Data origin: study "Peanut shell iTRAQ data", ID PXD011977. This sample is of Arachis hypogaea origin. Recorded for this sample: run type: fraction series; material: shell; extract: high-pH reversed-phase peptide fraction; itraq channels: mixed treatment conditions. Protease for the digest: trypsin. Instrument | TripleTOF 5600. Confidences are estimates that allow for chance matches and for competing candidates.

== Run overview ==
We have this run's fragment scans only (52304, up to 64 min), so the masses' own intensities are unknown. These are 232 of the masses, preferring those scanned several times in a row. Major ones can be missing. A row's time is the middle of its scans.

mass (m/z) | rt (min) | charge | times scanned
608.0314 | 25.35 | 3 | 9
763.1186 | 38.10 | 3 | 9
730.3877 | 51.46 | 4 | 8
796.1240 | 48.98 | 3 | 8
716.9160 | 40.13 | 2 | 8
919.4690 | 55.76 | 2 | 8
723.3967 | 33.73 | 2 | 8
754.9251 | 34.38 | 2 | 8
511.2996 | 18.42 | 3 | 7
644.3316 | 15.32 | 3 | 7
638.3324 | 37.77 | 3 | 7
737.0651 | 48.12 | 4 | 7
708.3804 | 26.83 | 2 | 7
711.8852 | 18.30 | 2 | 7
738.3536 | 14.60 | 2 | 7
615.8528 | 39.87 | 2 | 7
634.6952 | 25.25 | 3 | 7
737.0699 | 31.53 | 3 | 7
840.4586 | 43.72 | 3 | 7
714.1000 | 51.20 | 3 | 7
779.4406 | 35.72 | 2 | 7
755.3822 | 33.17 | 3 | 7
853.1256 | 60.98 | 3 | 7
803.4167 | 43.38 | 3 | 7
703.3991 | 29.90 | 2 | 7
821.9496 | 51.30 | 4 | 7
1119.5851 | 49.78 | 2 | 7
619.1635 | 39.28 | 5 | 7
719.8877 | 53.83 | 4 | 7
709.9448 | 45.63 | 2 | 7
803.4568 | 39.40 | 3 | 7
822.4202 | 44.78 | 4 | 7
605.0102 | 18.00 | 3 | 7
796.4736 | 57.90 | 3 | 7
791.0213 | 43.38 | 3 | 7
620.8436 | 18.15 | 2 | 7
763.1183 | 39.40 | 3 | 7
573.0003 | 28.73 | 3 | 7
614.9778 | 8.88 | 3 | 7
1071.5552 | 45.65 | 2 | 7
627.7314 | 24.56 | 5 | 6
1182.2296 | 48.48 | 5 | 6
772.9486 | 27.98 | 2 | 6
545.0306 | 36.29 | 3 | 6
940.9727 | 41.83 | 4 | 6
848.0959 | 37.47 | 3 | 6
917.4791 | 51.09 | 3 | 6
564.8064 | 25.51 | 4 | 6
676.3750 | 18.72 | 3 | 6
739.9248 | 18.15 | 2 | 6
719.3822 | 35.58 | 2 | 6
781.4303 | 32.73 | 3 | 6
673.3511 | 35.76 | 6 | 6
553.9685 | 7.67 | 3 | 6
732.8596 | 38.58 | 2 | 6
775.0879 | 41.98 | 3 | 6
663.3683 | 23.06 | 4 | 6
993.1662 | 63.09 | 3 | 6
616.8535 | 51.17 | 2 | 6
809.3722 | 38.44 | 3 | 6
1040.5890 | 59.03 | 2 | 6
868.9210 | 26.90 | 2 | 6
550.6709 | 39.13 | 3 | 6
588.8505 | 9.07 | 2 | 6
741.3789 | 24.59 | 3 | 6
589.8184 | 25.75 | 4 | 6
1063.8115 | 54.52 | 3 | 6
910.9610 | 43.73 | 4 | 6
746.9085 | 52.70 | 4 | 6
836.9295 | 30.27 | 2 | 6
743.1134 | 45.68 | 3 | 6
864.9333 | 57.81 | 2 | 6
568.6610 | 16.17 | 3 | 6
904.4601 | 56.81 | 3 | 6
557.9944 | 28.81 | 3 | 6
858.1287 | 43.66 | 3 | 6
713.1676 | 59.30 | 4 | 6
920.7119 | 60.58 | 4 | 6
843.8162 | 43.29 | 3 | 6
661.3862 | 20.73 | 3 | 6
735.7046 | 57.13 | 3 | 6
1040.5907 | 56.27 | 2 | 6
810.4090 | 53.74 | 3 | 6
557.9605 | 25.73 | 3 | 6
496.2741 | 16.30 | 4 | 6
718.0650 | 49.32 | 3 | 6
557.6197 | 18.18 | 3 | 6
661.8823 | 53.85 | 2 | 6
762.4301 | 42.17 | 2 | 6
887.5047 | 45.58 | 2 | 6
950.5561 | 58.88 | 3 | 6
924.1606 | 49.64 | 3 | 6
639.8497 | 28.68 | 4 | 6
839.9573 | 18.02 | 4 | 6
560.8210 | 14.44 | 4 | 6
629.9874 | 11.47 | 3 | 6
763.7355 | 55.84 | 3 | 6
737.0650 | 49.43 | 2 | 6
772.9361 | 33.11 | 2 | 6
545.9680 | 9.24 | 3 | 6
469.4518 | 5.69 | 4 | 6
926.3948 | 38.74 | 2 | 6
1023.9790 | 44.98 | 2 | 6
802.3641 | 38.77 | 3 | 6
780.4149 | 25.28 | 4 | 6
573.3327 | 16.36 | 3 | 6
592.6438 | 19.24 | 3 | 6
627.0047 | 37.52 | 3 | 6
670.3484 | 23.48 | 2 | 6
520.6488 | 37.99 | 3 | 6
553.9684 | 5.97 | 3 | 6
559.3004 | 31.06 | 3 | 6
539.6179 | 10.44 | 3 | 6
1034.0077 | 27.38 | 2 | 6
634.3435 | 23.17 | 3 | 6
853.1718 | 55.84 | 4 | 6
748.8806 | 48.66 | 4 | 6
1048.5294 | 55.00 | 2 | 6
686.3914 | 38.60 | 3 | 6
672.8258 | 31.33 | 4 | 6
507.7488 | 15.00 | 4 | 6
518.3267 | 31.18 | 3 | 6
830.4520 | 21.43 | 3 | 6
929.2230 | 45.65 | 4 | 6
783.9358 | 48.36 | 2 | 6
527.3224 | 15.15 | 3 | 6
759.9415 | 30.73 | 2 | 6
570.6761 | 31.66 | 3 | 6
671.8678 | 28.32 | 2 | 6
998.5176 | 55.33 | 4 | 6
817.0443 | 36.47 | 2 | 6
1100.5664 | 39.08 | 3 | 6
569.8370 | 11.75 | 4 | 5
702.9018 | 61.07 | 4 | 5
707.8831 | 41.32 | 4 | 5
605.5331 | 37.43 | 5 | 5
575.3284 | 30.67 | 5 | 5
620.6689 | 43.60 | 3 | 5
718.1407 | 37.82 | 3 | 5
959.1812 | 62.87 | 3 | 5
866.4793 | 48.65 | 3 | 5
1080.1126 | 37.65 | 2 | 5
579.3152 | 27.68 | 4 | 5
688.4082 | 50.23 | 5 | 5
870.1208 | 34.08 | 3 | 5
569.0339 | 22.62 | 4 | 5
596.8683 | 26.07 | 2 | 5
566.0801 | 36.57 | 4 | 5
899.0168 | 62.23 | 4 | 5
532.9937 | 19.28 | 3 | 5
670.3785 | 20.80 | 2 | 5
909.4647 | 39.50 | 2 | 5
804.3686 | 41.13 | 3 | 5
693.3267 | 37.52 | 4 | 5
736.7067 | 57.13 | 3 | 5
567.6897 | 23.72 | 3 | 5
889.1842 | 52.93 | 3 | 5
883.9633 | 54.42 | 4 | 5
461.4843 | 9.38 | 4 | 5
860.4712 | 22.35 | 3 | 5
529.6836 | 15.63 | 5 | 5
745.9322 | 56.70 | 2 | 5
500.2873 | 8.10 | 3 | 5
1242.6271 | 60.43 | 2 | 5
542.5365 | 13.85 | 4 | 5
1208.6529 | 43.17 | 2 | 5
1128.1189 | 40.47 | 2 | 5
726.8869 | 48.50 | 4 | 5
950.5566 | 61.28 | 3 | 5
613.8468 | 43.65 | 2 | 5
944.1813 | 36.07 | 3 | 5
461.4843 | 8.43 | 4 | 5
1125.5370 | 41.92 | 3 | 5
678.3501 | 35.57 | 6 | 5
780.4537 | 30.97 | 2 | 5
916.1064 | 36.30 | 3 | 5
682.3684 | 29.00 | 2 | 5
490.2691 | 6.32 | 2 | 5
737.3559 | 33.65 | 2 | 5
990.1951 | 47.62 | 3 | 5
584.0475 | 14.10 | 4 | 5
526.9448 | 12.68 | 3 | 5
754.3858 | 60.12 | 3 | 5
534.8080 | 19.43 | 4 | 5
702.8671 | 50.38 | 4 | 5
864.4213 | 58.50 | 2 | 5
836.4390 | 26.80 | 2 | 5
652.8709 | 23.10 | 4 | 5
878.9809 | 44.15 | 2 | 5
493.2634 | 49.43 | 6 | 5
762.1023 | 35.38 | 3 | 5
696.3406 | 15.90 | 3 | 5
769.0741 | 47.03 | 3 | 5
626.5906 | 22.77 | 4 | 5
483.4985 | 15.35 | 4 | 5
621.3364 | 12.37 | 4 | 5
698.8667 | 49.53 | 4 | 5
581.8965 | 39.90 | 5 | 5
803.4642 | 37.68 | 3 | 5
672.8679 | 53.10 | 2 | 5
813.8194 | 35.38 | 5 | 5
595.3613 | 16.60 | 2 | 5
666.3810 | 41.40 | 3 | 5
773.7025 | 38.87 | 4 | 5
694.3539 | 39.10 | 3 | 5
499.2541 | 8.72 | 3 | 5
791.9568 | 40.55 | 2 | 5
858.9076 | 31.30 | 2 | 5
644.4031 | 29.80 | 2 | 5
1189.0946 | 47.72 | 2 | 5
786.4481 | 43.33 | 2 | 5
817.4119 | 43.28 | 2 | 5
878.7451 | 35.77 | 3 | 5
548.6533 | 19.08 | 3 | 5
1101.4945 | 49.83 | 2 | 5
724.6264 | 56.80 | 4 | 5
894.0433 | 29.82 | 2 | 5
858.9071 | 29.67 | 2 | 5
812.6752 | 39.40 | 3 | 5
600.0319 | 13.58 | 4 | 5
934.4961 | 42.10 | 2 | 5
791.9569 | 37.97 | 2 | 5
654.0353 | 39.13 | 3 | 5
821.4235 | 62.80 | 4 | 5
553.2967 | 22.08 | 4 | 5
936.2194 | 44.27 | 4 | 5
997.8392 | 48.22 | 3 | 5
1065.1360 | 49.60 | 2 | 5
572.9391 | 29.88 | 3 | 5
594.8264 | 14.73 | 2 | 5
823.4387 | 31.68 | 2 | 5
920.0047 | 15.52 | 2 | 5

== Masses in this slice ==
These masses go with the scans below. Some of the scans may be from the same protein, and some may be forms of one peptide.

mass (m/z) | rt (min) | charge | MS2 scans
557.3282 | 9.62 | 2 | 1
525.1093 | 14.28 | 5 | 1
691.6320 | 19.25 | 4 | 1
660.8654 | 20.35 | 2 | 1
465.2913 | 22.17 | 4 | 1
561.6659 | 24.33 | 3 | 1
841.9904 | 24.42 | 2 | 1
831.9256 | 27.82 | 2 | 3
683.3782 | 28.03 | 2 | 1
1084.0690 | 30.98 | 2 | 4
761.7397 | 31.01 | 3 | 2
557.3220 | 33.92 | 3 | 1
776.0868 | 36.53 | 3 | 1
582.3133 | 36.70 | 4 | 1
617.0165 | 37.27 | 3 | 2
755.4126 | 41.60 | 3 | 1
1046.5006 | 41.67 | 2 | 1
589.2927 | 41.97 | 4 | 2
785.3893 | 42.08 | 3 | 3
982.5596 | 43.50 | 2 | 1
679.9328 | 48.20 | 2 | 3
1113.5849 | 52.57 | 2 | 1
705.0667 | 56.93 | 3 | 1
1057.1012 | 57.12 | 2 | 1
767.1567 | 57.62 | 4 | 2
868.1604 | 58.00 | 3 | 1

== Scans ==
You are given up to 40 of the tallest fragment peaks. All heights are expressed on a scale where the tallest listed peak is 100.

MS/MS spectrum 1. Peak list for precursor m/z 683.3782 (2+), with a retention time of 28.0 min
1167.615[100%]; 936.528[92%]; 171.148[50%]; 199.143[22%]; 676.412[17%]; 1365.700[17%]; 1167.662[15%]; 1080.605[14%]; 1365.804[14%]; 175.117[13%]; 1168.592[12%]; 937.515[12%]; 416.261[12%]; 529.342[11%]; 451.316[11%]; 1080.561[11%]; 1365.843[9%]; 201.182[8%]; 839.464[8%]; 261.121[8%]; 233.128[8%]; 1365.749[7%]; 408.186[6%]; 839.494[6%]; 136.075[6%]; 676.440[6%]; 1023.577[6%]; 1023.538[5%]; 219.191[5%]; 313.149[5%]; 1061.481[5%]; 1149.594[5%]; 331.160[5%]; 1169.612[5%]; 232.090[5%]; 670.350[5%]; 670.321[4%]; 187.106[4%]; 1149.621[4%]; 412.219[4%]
Ions assigned: y1 175.117; y4 416.261; y5 529.342; y6 676.412; y7 839.464; y8 936.528; y9 1023.577; y11 1167.615; b2 199.143; y11-H2O 1149.594; b5-H2O 412.219; a2 171.148; prec 1365.749; VS internal 187.106; SGS internal 232.090; PY-CO internal 233.128; PY internal 261.121; VSGS internal 331.160; Imm-Y 136.075
Top hit: VVSGSPYFLGAIR (very strong, 99%)

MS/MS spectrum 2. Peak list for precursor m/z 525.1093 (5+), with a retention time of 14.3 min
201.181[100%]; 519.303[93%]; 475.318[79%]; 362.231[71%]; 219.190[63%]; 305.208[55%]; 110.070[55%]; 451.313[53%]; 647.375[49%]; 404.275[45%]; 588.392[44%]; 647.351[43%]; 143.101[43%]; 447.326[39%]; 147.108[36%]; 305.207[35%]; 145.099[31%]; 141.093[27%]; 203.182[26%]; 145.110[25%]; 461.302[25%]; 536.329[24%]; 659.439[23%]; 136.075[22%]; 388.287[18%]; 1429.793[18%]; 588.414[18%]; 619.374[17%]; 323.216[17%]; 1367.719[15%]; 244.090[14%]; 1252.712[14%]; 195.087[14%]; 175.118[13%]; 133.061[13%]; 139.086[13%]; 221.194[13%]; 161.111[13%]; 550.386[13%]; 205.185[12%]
Ions assigned: y1 451.313; y2 550.386; y11 1429.793; b1 404.275; b2 519.303; b3 647.375; a3 619.374; Imm-H 110.070; whole tag 305.208
Top hit: [+304.2054]-VDQLK[+304.2054]PGTN[+0.9840]GHTLTVK[+304.2054] (weak, 55%); or other (weak, 45%)

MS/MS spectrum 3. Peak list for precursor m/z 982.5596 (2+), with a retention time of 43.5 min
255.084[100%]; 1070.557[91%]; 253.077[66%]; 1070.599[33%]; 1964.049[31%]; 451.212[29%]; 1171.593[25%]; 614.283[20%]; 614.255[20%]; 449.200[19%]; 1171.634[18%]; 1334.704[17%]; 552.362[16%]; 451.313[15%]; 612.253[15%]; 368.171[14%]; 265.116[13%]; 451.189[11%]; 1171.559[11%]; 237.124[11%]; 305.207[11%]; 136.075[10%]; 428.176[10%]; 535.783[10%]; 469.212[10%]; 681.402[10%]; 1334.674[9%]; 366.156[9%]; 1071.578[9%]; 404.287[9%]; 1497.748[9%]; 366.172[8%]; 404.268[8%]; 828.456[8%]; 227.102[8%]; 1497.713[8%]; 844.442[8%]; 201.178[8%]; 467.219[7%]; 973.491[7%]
Ions assigned: y7 828.456; b1 404.287
Top hit: [+304.2054]-VASNIFSIPLTNVER (weak, 60%); or other (weak, 40%)

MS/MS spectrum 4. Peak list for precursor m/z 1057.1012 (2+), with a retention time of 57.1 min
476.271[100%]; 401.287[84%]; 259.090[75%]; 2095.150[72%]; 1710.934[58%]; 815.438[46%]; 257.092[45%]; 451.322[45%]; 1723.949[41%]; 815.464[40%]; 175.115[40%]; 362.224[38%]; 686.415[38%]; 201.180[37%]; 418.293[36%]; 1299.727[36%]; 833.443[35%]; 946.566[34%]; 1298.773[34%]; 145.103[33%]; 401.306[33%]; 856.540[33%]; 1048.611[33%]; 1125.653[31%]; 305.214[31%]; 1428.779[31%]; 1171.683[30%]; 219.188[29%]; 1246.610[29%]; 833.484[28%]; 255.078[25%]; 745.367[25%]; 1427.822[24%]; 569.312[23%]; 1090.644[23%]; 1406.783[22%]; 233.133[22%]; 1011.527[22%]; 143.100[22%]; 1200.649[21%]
Ions assigned: y3 401.287; y8 856.540; b2 476.271; b4 686.415; b5 815.464; whole tag 305.214
Top hit: [+304.2054]-GNPLEQNSIGGLLDLLR (strong, 90%)

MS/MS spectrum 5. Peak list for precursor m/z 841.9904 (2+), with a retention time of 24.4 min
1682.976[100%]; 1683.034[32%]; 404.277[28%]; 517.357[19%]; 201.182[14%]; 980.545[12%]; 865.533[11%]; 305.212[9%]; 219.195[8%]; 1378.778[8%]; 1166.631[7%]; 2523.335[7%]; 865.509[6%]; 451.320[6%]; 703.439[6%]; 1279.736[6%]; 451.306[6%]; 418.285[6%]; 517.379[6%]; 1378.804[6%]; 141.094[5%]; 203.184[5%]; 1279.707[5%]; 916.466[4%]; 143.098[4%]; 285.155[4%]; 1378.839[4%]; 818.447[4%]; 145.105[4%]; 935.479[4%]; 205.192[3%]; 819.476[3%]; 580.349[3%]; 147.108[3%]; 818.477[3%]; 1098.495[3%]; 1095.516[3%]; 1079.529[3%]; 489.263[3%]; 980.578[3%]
Ions assigned: y1 451.320; y2 580.349; y5 865.533; y6 980.545; y7 1166.631; y8 1279.707; b1 404.277; b2 517.357; b3 703.439; b4 818.477; prec 1682.976; whole tag 305.212; b4 iso1 819.476
Top hit: [+304.2054]-VLWN[+0.9840]SVVEK[+304.2054] (very strong, 99%)

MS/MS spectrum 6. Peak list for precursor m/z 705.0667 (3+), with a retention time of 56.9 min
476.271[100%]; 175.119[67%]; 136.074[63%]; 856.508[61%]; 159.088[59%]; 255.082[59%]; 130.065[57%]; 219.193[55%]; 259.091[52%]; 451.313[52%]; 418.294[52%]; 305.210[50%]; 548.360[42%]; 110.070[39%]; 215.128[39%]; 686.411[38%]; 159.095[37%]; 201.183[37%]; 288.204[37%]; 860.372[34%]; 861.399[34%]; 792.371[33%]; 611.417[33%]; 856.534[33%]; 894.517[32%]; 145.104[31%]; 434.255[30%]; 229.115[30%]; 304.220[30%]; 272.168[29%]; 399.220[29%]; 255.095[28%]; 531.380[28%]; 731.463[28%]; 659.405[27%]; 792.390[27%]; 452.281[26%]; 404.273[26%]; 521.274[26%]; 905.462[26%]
Same neutral mass as scan 4, in a different charge state and at about the same time. Shared peaks include scan 4's b2, b4 and y8.
Ions assigned: y1 175.119; y2 288.204; y8 856.534; b2 476.271; b4 686.411; whole tag 305.210
Top hit: [+304.2054]-GNPLEQNSIGGLLDLLR (strong, 90%)

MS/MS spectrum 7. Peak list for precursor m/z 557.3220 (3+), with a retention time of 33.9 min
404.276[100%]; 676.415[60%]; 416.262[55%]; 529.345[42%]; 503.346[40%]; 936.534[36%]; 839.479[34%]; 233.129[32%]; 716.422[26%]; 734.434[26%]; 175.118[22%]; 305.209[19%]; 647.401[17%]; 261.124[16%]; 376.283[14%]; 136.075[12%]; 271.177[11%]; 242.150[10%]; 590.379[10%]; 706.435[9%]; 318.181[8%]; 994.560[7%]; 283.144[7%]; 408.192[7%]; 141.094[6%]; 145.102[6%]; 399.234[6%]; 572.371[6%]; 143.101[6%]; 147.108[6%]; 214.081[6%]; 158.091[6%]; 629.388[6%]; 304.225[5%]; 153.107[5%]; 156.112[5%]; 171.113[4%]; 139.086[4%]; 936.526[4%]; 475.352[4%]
Against scan 1, this peptide measures about 304.20 Da heavier. Shared peaks include that scan's y1, y4, y5, y6, y7 and y8. Shifted by that mass: that scan's b2 to 503.346.
Ions assigned: y1 175.118; y4 416.262; y5 529.345; y6 676.415; y7 839.479; y8 936.534; b1 404.276; b2 503.346; b3 590.379; b4 647.401; b5 734.434; b7 994.560; y1-NH3 158.091; y2-NH3 271.177; y4-NH3 399.234; b3-H2O 572.371; b4-H2O 629.388; b5-H2O 716.422; a1 376.283; a2 475.352; a5 706.435; LG internal 171.113; PY-CO internal 233.129; LGA internal 242.150; PY internal 261.124; FLG internal 318.181; PYF internal 408.192; Imm-Y 136.075; whole tag 305.209
Top hit: [+304.2054]-VVSGSPYFLGAIR (very strong, 99%)

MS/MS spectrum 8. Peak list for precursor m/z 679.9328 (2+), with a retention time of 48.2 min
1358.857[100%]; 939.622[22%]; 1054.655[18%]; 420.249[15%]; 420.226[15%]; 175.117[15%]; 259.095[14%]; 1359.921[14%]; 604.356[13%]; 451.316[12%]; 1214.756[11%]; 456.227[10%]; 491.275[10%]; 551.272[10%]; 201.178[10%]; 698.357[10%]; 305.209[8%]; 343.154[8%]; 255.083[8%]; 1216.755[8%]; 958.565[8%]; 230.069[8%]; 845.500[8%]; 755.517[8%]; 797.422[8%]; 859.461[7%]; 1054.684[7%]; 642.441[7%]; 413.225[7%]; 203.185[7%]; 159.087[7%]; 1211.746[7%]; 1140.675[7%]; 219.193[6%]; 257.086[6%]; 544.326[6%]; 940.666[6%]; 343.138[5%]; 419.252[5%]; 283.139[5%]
Ions assigned: y1 175.117; y5 642.441; y6 755.517; y8 939.622; b2 491.275; b3 604.356; b5 845.500; b7-NH3 1054.655; prec 1358.857; whole tag 305.209
Top hit: [+304.2054]-DALIQIILR (very strong, 99%)

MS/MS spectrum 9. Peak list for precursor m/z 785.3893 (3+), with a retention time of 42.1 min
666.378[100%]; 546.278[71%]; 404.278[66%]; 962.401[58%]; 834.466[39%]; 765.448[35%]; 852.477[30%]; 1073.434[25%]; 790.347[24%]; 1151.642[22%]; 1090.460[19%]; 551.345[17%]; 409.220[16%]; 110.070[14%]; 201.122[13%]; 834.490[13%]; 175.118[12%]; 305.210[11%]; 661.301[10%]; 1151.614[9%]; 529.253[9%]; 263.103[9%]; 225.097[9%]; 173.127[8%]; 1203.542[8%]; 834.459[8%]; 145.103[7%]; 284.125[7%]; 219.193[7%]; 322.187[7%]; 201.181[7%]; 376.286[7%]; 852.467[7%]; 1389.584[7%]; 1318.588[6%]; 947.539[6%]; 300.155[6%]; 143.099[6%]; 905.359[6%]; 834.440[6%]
Ions assigned: y1 175.118; y2 322.187; y3 409.220; y4 546.278; y5 661.301; y6 790.347; y7 905.359; y8 962.401; y9 1090.460; y10 1203.542; y11 1318.588; y12 1389.584; b1 404.278; b2 551.345; b3 666.378; b4 765.448; b5 852.477; b8 1151.614; y4-NH3 529.253; y9-NH3 1073.434; b5-H2O 834.466; b6-H2O 947.539; a1 376.286; SL-CO internal 173.127; SL internal 201.122; HS internal 225.097; FD internal 263.103; LAD internal 300.155; Imm-H 110.070; whole tag 305.210
Top hit: [+304.2054]-VFDVSLADLQGDEDHSFR (very strong, 99%)

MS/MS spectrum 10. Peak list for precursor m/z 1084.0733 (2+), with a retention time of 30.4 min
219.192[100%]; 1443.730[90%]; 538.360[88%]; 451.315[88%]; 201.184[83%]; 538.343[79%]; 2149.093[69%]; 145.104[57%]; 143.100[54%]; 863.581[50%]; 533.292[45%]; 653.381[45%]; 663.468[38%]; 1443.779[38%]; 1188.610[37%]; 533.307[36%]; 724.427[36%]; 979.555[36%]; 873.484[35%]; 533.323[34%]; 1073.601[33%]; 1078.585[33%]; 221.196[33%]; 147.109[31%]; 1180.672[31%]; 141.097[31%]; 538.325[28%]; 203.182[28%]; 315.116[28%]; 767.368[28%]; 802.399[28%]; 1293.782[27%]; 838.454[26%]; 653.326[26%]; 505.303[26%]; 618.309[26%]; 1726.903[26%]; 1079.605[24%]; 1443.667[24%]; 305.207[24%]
Ions assigned: none
Top hit: unassigned

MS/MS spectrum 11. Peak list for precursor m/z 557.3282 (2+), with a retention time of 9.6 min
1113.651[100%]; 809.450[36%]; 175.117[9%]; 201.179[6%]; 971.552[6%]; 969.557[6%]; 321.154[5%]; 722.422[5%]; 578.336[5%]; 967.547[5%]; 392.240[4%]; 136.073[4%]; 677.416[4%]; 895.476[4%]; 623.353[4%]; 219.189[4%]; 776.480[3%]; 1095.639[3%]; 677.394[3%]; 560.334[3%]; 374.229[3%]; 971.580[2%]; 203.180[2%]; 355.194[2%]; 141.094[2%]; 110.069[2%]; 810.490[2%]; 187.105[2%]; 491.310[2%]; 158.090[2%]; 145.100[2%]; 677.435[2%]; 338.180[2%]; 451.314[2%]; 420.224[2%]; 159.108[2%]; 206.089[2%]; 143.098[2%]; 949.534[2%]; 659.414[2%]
Ions assigned: y1 175.117; y2 338.180; y5 623.353; y6 722.422; b1 392.240; b2 491.310; b3 578.336; b4 677.416; b5 776.480; y1-NH3 158.090; y2-NH3 321.154; y3-NH3 420.224; b3-H2O 560.334; b4-H2O 659.414; prec 1113.651; Imm-Y 136.073
Top hit: [+304.2054]-SVSVVYR (very strong, 99%)

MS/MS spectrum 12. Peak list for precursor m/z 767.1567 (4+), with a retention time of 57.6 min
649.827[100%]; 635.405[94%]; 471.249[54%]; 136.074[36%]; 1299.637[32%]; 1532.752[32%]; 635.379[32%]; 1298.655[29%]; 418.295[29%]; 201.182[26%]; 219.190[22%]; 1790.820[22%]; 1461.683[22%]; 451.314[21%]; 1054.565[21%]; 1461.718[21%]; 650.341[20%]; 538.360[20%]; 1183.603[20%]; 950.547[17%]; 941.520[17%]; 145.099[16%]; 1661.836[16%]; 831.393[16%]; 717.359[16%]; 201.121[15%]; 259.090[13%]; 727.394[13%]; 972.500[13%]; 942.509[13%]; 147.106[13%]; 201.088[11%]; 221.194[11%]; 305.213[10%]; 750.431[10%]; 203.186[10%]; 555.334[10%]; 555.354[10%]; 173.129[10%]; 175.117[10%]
Ions assigned: y1 451.314; y2 538.360; y3 635.405; y4 750.431; y6 950.547; b1 418.295; b2 555.354; b4 727.394; b6²⁺ 471.249; b7 1054.565; b8 1183.603; b9 1298.655; b9²⁺ 649.827; b10 1461.718; b11 1532.752; b12²⁺ 831.393; b13 1790.820; LS-CO internal 173.129; AE internal 201.088; LS internal 201.121; EE internal 259.090; Imm-Y 136.074; whole tag 305.213
Top hit: [+304.2054]-IHGDVDLEDYAEEIVLSLDPSK[+304.2054] (very strong, 99%)

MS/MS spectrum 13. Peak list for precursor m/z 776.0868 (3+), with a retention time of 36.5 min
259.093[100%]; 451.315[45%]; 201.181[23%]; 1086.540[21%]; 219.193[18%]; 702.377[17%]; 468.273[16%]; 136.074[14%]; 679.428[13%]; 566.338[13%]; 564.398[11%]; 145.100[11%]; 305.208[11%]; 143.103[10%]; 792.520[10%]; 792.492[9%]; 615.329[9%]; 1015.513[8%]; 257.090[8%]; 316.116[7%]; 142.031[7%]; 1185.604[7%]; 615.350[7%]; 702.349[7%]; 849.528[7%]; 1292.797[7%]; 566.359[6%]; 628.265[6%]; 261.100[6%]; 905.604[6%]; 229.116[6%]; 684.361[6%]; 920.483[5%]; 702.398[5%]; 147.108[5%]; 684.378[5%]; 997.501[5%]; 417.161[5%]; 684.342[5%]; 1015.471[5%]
Ions assigned: y1 451.315; y2 566.338; y3 679.428; y4 792.520; y5 849.528; b1 468.273; b2 615.350; b3 702.377; b6 1015.513; b7 1086.540; b8 1185.604; b3-H2O 684.361; b6-H2O 997.501; Imm-Y 136.074
Top hit: [+304.2054]-YFSPSEAVEYGIIDK[+304.2054] (very strong, 99%)

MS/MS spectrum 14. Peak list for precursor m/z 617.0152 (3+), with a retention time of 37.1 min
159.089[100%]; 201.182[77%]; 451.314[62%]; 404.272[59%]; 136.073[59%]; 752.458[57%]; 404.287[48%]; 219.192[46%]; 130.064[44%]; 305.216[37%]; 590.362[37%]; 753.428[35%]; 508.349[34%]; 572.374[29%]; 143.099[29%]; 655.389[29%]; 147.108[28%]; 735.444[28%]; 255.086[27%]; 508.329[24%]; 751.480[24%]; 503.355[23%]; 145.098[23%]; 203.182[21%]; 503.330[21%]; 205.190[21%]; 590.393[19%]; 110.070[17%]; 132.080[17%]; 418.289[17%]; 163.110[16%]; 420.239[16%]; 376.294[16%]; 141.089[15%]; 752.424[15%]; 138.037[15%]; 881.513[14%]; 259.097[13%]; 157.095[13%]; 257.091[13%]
Ions assigned: y1 451.314; y2 508.349; y4 752.458; b1 404.287; b2 503.355; b3 590.393; b3-H2O 572.374; b4-H2O 735.444; a1 376.294; Imm-Y 136.073; Imm-W 159.089; whole tag 305.216
Top hit: [+304.2054]-VVSYWASPFGK[+304.2054] (very strong, 99%)

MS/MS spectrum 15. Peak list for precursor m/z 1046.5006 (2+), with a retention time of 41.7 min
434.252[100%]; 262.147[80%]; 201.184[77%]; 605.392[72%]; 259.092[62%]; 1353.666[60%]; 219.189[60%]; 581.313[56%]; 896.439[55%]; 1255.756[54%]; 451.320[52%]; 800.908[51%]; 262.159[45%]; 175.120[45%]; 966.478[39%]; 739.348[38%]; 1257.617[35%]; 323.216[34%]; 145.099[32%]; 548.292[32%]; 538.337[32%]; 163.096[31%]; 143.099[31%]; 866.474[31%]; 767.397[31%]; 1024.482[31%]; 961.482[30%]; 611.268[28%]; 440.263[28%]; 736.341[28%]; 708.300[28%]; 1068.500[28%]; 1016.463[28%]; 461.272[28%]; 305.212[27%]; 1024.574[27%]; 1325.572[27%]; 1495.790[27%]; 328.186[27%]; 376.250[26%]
Ions assigned: y1 175.120; y2 262.147; y5 611.268; y6 739.348; y9 1068.500; y11 1325.572; b1 434.252; b2 581.313; b3 767.397; b4 896.439; b5 1024.482; b8 1353.666; whole tag 305.212
Top hit: [+304.2054]-EFWEQITDQSFDSR (very strong, 99%)

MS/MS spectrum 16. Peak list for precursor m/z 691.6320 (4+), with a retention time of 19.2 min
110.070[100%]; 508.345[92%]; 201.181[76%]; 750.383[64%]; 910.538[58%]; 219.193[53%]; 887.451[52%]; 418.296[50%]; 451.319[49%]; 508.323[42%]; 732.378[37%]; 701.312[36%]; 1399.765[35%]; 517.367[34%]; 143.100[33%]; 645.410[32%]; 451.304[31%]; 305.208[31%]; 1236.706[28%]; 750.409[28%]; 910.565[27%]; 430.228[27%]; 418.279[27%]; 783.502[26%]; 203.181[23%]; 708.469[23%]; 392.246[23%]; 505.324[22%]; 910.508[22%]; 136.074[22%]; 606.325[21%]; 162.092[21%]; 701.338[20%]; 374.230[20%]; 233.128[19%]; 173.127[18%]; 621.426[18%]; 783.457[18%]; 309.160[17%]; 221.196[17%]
Ions assigned: y1 451.319; y2 508.345; y3 621.426; b1 418.296; b2 517.367; b5 910.538; b8 1236.706; b9 1399.765; Imm-H 110.070; Imm-Y 136.074
Top hit: [+304.2054]-LVQHQPTQYPTSEELSIGK[+304.2054] (very strong, 99%)

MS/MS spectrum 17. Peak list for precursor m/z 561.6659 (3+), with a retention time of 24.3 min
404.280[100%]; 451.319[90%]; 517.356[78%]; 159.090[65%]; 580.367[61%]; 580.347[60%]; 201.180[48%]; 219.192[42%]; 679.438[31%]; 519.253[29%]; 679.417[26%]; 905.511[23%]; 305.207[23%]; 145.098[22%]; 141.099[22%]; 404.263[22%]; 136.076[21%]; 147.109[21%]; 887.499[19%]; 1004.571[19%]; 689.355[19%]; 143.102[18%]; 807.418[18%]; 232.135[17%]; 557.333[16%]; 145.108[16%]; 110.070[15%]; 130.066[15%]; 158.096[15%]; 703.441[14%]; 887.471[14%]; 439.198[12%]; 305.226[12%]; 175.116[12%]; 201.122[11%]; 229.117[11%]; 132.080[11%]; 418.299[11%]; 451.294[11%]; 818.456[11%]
Same neutral mass as scan 5, at another charge and at about the same time. The peaks in common include that scan's b1, b2, b3 and y1.
Ions assigned: y1 451.319; y2 580.367; y3 679.438; b1 404.280; b2 517.356; b3 703.441; b4 818.456; b5 905.511; b6 1004.571; b5-H2O 887.499; VE-CO internal 201.122; VE internal 229.117; Imm-W 159.090
Top hit: [+304.2054]-VLWN[+0.9840]SVVEK[+304.2054] (very strong, 98%)

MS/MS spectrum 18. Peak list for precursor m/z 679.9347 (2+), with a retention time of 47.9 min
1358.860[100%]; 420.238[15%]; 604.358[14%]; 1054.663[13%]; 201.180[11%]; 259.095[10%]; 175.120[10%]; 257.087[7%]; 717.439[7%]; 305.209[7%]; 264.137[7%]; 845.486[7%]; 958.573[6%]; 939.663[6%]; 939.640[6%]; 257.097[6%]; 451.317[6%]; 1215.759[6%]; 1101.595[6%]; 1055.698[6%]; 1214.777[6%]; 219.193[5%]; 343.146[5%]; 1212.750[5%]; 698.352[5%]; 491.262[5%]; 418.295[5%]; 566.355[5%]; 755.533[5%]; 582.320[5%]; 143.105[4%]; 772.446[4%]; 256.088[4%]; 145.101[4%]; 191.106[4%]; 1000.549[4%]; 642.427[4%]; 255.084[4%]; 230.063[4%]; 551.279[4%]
The same precursor as scan 8 and at about the same time. The peaks in common include scan 8's b3, y1, y5 and y8.
Ions assigned: y1 175.120; y5 642.427; y8 939.640; b1 420.238; b3 604.358; b4 717.439; b6 958.573; b7-NH3 1054.663; prec 1358.860; whole tag 305.209
Top hit: [+304.2054]-DALIQIILR (very strong, 99%)

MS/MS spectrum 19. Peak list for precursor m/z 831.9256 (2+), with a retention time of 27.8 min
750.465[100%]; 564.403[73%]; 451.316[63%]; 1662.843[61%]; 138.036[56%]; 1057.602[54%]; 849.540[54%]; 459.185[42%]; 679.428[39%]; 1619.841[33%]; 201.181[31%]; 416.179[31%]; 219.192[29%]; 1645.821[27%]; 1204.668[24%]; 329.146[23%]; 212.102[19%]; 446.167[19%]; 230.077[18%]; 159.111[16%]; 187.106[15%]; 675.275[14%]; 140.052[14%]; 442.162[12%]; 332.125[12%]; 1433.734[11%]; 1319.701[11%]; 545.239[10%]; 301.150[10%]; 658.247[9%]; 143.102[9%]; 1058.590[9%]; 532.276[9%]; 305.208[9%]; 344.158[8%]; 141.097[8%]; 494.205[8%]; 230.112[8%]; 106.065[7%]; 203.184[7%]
Ions assigned: none
Top hit: not identified

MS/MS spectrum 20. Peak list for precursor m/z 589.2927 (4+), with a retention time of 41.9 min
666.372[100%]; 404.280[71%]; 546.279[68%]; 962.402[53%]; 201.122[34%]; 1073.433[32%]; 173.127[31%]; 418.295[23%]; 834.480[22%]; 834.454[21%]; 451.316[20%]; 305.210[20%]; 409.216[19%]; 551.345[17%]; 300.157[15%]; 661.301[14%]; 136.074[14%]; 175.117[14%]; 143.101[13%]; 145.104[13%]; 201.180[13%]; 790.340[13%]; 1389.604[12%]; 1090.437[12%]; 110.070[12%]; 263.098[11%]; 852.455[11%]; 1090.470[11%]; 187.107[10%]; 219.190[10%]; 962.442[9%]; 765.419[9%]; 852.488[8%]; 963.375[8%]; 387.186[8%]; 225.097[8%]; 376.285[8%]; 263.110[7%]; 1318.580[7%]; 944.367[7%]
The same neutral mass as scan 9, at another charge and at about the same time. The peaks in common include that scan's y3, y4, y5, y6, y8, y9, y11 and y12.
Ions assigned: y1 175.117; y3 409.216; y4 546.279; y5 661.301; y6 790.340; y8 962.402; y9 1090.470; y11 1318.580; y12 1389.604; b1 404.280; b2 551.345; b3 666.372; b5 852.488; y8-H2O 944.367; y9-NH3 1073.433; b5-H2O 834.454; a1 376.285; SL-CO internal 173.127; VS internal 187.107; SL internal 201.122; HS internal 225.097; LAD internal 300.157; SLAD internal 387.186; Imm-H 110.070; whole tag 305.210
Top hit: [+304.2054]-VFDVSLADLQGDEDHSFR (very strong, 99%)

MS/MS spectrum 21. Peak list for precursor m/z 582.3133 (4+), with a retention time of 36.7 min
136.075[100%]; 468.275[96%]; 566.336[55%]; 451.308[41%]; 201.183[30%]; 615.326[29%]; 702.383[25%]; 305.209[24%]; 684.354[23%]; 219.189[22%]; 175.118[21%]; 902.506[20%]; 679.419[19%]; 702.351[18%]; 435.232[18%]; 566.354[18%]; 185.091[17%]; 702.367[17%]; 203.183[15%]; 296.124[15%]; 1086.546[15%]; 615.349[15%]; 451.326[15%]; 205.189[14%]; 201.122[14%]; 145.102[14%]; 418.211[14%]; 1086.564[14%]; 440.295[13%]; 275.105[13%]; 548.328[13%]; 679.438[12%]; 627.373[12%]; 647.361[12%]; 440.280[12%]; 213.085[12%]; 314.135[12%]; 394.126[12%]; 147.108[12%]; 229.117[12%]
Same neutral mass as scan 13, in a different charge state and at about the same time. Recurring here: scan 13's b1, b2, b3, b7, y1 and y3.
Ions assigned: y1 451.326; y2 566.354; y3 679.438; b1 468.275; b2 615.349; b3 702.383; b7 1086.546; y2-H2O 548.328; y9-H2O²⁺ 647.361; b3-H2O 684.354; a1 440.280; PSE-H2O internal 296.124; PSE internal 314.135; Imm-Y 136.075
Top hit: [+304.2054]-YFSPSEAVEYGIIDK[+304.2054] (very strong, 99%)

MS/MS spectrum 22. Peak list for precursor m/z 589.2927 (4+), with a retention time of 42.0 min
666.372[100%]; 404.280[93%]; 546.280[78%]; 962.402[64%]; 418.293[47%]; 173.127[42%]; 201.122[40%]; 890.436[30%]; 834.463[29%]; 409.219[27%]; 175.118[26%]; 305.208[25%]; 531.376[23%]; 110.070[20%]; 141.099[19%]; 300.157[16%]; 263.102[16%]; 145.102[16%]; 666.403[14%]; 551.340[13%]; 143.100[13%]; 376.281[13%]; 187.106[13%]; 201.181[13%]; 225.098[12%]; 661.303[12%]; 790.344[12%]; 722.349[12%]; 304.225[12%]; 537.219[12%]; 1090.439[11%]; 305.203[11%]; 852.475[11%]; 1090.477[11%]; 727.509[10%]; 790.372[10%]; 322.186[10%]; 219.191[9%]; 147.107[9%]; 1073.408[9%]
The same precursor as scan 20 and at about the same time. Recurring here: scan 20's b3, b5, y1, y3, y4, y5, y6 and y8.
Ions assigned: y1 175.118; y2 322.186; y3 409.219; y4 546.280; y5 661.303; y6 790.344; y8 962.402; y9 1090.439; b1 404.280; b2 551.340; b3 666.372; b5 852.475; y9-NH3 1073.408; y9-NH3²⁺ 537.219; b5-H2O 834.463; a1 376.281; SL-CO internal 173.127; VS internal 187.106; SL internal 201.122; HS internal 225.098; FD internal 263.102; LAD internal 300.157; Imm-H 110.070
Top hit: [+304.2054]-VFDVSLADLQGDEDHSFR (very strong, 99%)

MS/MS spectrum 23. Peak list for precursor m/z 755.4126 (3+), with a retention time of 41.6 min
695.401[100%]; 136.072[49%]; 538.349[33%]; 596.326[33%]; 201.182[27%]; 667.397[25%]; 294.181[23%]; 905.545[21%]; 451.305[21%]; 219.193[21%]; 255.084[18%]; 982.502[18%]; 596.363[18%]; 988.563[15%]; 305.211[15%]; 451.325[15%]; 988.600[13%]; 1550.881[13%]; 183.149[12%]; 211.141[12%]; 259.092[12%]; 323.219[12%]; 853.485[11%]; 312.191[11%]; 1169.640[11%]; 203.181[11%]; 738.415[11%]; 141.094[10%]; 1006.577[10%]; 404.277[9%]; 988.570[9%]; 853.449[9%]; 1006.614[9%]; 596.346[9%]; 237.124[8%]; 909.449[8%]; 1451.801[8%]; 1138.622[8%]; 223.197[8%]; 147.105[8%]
Ions assigned: y1 451.325; y2 538.349; y3 667.397; y5 853.449; y6 982.502; b3 596.326; b4 695.401; b6 905.545; b7 1006.577; b8 1169.640; b7-H2O 988.570; PI-CO internal 183.149; PI internal 211.141; PIT-H2O internal 294.181; PIT internal 312.191; whole tag 305.211
Top hit: [+304.2054]-SGFVPITYLEDAESK[+304.2054] (very strong, 99%)

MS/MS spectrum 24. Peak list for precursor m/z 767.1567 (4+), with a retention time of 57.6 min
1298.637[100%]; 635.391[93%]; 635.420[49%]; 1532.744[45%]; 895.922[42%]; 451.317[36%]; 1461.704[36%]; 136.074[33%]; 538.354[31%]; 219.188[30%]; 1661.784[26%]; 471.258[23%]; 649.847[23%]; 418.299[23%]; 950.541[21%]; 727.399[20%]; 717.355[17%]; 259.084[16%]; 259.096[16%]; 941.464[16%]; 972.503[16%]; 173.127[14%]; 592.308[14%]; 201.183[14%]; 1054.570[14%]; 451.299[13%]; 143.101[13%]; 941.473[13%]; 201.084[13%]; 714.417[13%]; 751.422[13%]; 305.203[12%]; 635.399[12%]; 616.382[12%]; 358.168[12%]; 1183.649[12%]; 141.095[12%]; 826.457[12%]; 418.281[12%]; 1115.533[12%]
Same precursor as scan 12 and at about the same time. The peaks in common include that scan's b7, b9, b10, b11, y1, y2, y3 and y6.
Ions assigned: y1 451.317; y2 538.354; y3 635.399; y6 950.541; b1 418.299; b4 727.399; b5 826.457; b6²⁺ 471.258; b7 1054.570; b8 1183.649; b8²⁺ 592.308; b9 1298.637; b10 1461.704; b11 1532.744; b12 1661.784; b13²⁺ 895.922; AE internal 201.084; Imm-Y 136.074
Top hit: [+304.2054]-IHGDVDLEDYAEEIVLSLDPSK[+304.2054] (very strong, 99%)

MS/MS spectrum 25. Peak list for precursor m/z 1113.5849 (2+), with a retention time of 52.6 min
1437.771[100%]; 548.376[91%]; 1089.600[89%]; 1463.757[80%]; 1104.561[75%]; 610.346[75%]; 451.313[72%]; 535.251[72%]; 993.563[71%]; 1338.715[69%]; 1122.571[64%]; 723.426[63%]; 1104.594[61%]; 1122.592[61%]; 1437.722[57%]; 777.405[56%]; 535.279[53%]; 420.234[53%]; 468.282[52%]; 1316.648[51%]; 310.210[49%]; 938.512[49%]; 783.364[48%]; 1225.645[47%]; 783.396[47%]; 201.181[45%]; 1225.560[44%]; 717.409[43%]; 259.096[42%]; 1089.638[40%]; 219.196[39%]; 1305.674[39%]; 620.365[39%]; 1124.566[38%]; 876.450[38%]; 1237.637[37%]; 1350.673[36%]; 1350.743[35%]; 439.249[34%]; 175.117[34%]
Ions assigned: y1 175.117; y6 783.396; y8 993.563; y9 1122.592; y10 1237.637; y11 1350.673; b1 420.234; b4 777.405; b5 876.450; b7 1104.561; a3 620.365; prec-H2O²⁺ 1104.594
Top hit: [+304.2054]-DDIEVLDEPLYANFLR (strong, 90%)

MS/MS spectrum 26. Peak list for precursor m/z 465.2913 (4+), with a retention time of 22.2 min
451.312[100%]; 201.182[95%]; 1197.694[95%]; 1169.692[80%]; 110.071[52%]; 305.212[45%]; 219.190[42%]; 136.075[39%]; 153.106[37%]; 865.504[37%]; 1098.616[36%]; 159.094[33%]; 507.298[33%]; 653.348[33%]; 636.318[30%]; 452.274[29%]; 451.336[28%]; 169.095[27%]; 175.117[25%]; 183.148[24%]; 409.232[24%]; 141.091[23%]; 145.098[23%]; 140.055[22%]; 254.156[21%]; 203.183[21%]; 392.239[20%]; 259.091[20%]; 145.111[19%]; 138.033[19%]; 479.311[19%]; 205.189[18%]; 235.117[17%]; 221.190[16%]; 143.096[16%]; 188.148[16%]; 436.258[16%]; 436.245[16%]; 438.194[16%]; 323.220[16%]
Ions assigned: none
Top hit: not identified

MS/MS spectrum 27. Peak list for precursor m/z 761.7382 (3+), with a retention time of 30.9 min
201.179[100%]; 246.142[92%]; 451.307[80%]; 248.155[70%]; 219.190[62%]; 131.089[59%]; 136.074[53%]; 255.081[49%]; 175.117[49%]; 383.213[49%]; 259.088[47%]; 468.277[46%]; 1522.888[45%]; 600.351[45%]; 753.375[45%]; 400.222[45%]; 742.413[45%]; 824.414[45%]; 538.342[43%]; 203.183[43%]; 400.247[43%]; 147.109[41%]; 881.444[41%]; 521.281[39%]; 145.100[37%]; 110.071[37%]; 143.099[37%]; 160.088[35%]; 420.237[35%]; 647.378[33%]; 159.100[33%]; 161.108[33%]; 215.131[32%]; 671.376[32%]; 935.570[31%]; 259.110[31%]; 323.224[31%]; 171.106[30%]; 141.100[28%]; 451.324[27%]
Ions assigned: y1 175.117; y3²⁺ 160.088; y7²⁺ 383.213; b3 647.378; Imm-Y 136.074
Top hit: [+304.2054]-EGRAGRMNINDLYGLGSR (very weak, 30%); or [+304.2054]-DAEEASDK[+304.2054]RMRPNR (very weak, 20%); or other (weak, 50%)
More than one peptide fits the precursor and some of the fragments.

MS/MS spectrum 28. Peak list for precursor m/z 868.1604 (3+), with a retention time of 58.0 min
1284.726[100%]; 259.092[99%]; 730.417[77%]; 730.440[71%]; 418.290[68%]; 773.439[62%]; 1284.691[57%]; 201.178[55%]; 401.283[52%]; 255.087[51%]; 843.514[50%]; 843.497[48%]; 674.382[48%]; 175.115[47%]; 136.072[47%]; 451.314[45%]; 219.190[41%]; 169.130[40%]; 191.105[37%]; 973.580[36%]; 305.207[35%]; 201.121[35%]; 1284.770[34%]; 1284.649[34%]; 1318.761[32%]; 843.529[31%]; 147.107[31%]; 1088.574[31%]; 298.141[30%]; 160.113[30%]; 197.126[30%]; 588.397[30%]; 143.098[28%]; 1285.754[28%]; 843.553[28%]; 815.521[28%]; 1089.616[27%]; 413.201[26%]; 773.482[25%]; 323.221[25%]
Ions assigned: y1 175.115; y3 401.283; y6 674.382; y7 773.439; y9 973.580; y10 1088.574; y12 1284.726; b4 730.440; b5 843.529; b9 1318.761; a3 588.397; a5 815.521; PVDT internal 413.201
Top hit: [+304.2054]-PTLNLFTNIPVDTVVASDILR (strong, 90%)

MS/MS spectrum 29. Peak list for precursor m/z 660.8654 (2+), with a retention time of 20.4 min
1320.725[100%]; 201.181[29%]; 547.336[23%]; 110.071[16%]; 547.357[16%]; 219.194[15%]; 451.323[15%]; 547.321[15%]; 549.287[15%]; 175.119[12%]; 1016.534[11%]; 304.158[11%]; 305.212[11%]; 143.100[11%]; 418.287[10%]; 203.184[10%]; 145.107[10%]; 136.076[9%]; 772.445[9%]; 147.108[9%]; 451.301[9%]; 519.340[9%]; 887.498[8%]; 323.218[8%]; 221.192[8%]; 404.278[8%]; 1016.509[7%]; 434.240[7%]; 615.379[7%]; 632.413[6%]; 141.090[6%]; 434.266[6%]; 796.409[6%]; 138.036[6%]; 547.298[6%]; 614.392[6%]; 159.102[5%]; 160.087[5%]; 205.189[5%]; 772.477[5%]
Ions assigned: y1 175.119; y2 304.158; y6 772.445; y7 887.498; b2 549.287; prec 1320.725; whole tag 305.212
Top hit: [+304.2054]-EDLILEER (moderate, 70%); or other (very weak, 30%)

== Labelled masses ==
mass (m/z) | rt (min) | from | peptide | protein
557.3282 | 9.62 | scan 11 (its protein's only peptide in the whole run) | [+304.2054]-SVSVVYR | DNA repair RAD52-like protein (A0A445E1Q3) (rests on one peptide)
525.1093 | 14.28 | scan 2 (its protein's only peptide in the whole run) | [+304.2054]-VDQLK[+304.2054]PGTN[+0.9840]GHTLTVK[+304.2054] (uncertain) | Single-stranded DNA binding protein Ssb-like OB fold domain-containing protein (A0A445DZZ3), if the peptide is right (rests on one peptide)
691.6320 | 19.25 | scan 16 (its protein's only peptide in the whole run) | [+304.2054]-LVQHQPTQYPTSEELSIGK[+304.2054] | small monomeric GTPase (A0A445AWM0) (rests on one peptide)
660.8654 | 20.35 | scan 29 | [+304.2054]-EDLILEER (uncertain) | FAM86 N-terminal domain-containing protein (A0A445CNL7), if the peptide is right
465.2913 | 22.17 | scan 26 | unknown | -
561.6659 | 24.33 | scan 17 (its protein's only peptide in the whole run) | [+304.2054]-VLWN[+0.9840]SVVEK[+304.2054] | Thioredoxin reductase (A0A444WV29) (rests on one peptide)
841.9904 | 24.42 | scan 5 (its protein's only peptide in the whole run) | [+304.2054]-VLWN[+0.9840]SVVEK[+304.2054] | Thioredoxin reductase (A0A444WV29) (rests on one peptide)
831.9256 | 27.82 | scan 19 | unknown | -
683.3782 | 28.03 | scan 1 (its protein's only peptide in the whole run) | VVSGSPYFLGAIR | Uncharacterized protein (A0A445D4P0) (rests on one peptide)
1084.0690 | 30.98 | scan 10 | unknown | -
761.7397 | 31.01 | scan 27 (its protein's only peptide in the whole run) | [+304.2054]-EGRAGRMNINDLYGLGSR (only a guess) | Aminotransferase-like plant mobile domain-containing protein (A0A444XYZ0), if the peptide is right (rests on one peptide)
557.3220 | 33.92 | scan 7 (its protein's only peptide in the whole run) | [+304.2054]-VVSGSPYFLGAIR | Uncharacterized protein (A0A445D4P0) (rests on one peptide)
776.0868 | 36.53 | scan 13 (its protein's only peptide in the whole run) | [+304.2054]-YFSPSEAVEYGIIDK[+304.2054] | ATP-dependent Clp protease proteolytic subunit (A0A445ARW4) (rests on one peptide)
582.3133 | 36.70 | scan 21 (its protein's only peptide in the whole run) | [+304.2054]-YFSPSEAVEYGIIDK[+304.2054] | ATP-dependent Clp protease proteolytic subunit (A0A445ARW4) (rests on one peptide)
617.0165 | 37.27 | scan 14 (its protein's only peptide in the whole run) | [+304.2054]-VVSYWASPFGK[+304.2054] | glutathione transferase (A0A444XBF2) (rests on one peptide)
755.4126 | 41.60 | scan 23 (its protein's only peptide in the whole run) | [+304.2054]-SGFVPITYLEDAESK[+304.2054] | Pectin acetylesterase (A0A444WW60) (rests on one peptide)
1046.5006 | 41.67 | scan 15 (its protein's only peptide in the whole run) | [+304.2054]-EFWEQITDQSFDSR | Uncharacterized protein (A0A445CNI5) (rests on one peptide)
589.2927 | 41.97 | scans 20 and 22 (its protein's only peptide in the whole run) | [+304.2054]-VFDVSLADLQGDEDHSFR | Small ribosomal subunit protein eS1 (A0A444XVW0) (rests on one peptide)
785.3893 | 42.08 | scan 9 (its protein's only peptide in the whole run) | [+304.2054]-VFDVSLADLQGDEDHSFR | Small ribosomal subunit protein eS1 (A0A444XVW0) (rests on one peptide)
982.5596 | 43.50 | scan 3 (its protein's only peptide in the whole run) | [+304.2054]-VASNIFSIPLTNVER (uncertain) | EF-hand domain-containing protein (A0A445BD01), if the peptide is right (rests on one peptide)
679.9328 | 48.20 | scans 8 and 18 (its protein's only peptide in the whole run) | [+304.2054]-DALIQIILR | K Homology domain-containing protein (A0A444ZSE7) (rests on one peptide)
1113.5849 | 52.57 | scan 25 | [+304.2054]-DDIEVLDEPLYANFLR | FAM86 N-terminal domain-containing protein (A0A445CNL7)
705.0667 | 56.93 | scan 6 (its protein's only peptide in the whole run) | [+304.2054]-GNPLEQNSIGGLLDLLR | Tubulin--tyrosine ligase-like protein 12 SET-like domain-containing protein (A0A445DWA4) (rests on one peptide)
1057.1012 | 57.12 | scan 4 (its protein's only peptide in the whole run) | [+304.2054]-GNPLEQNSIGGLLDLLR | Tubulin--tyrosine ligase-like protein 12 SET-like domain-containing protein (A0A445DWA4) (rests on one peptide)
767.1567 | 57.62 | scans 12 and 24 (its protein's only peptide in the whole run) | [+304.2054]-IHGDVDLEDYAEEIVLSLDPSK[+304.2054] | DYW domain-containing protein (A0A444YCA4) (rests on one peptide)
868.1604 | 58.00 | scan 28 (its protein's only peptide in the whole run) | [+304.2054]-PTLNLFTNIPVDTVVASDILR | L-dopachrome isomerase (A0A445EP30) (rests on one peptide)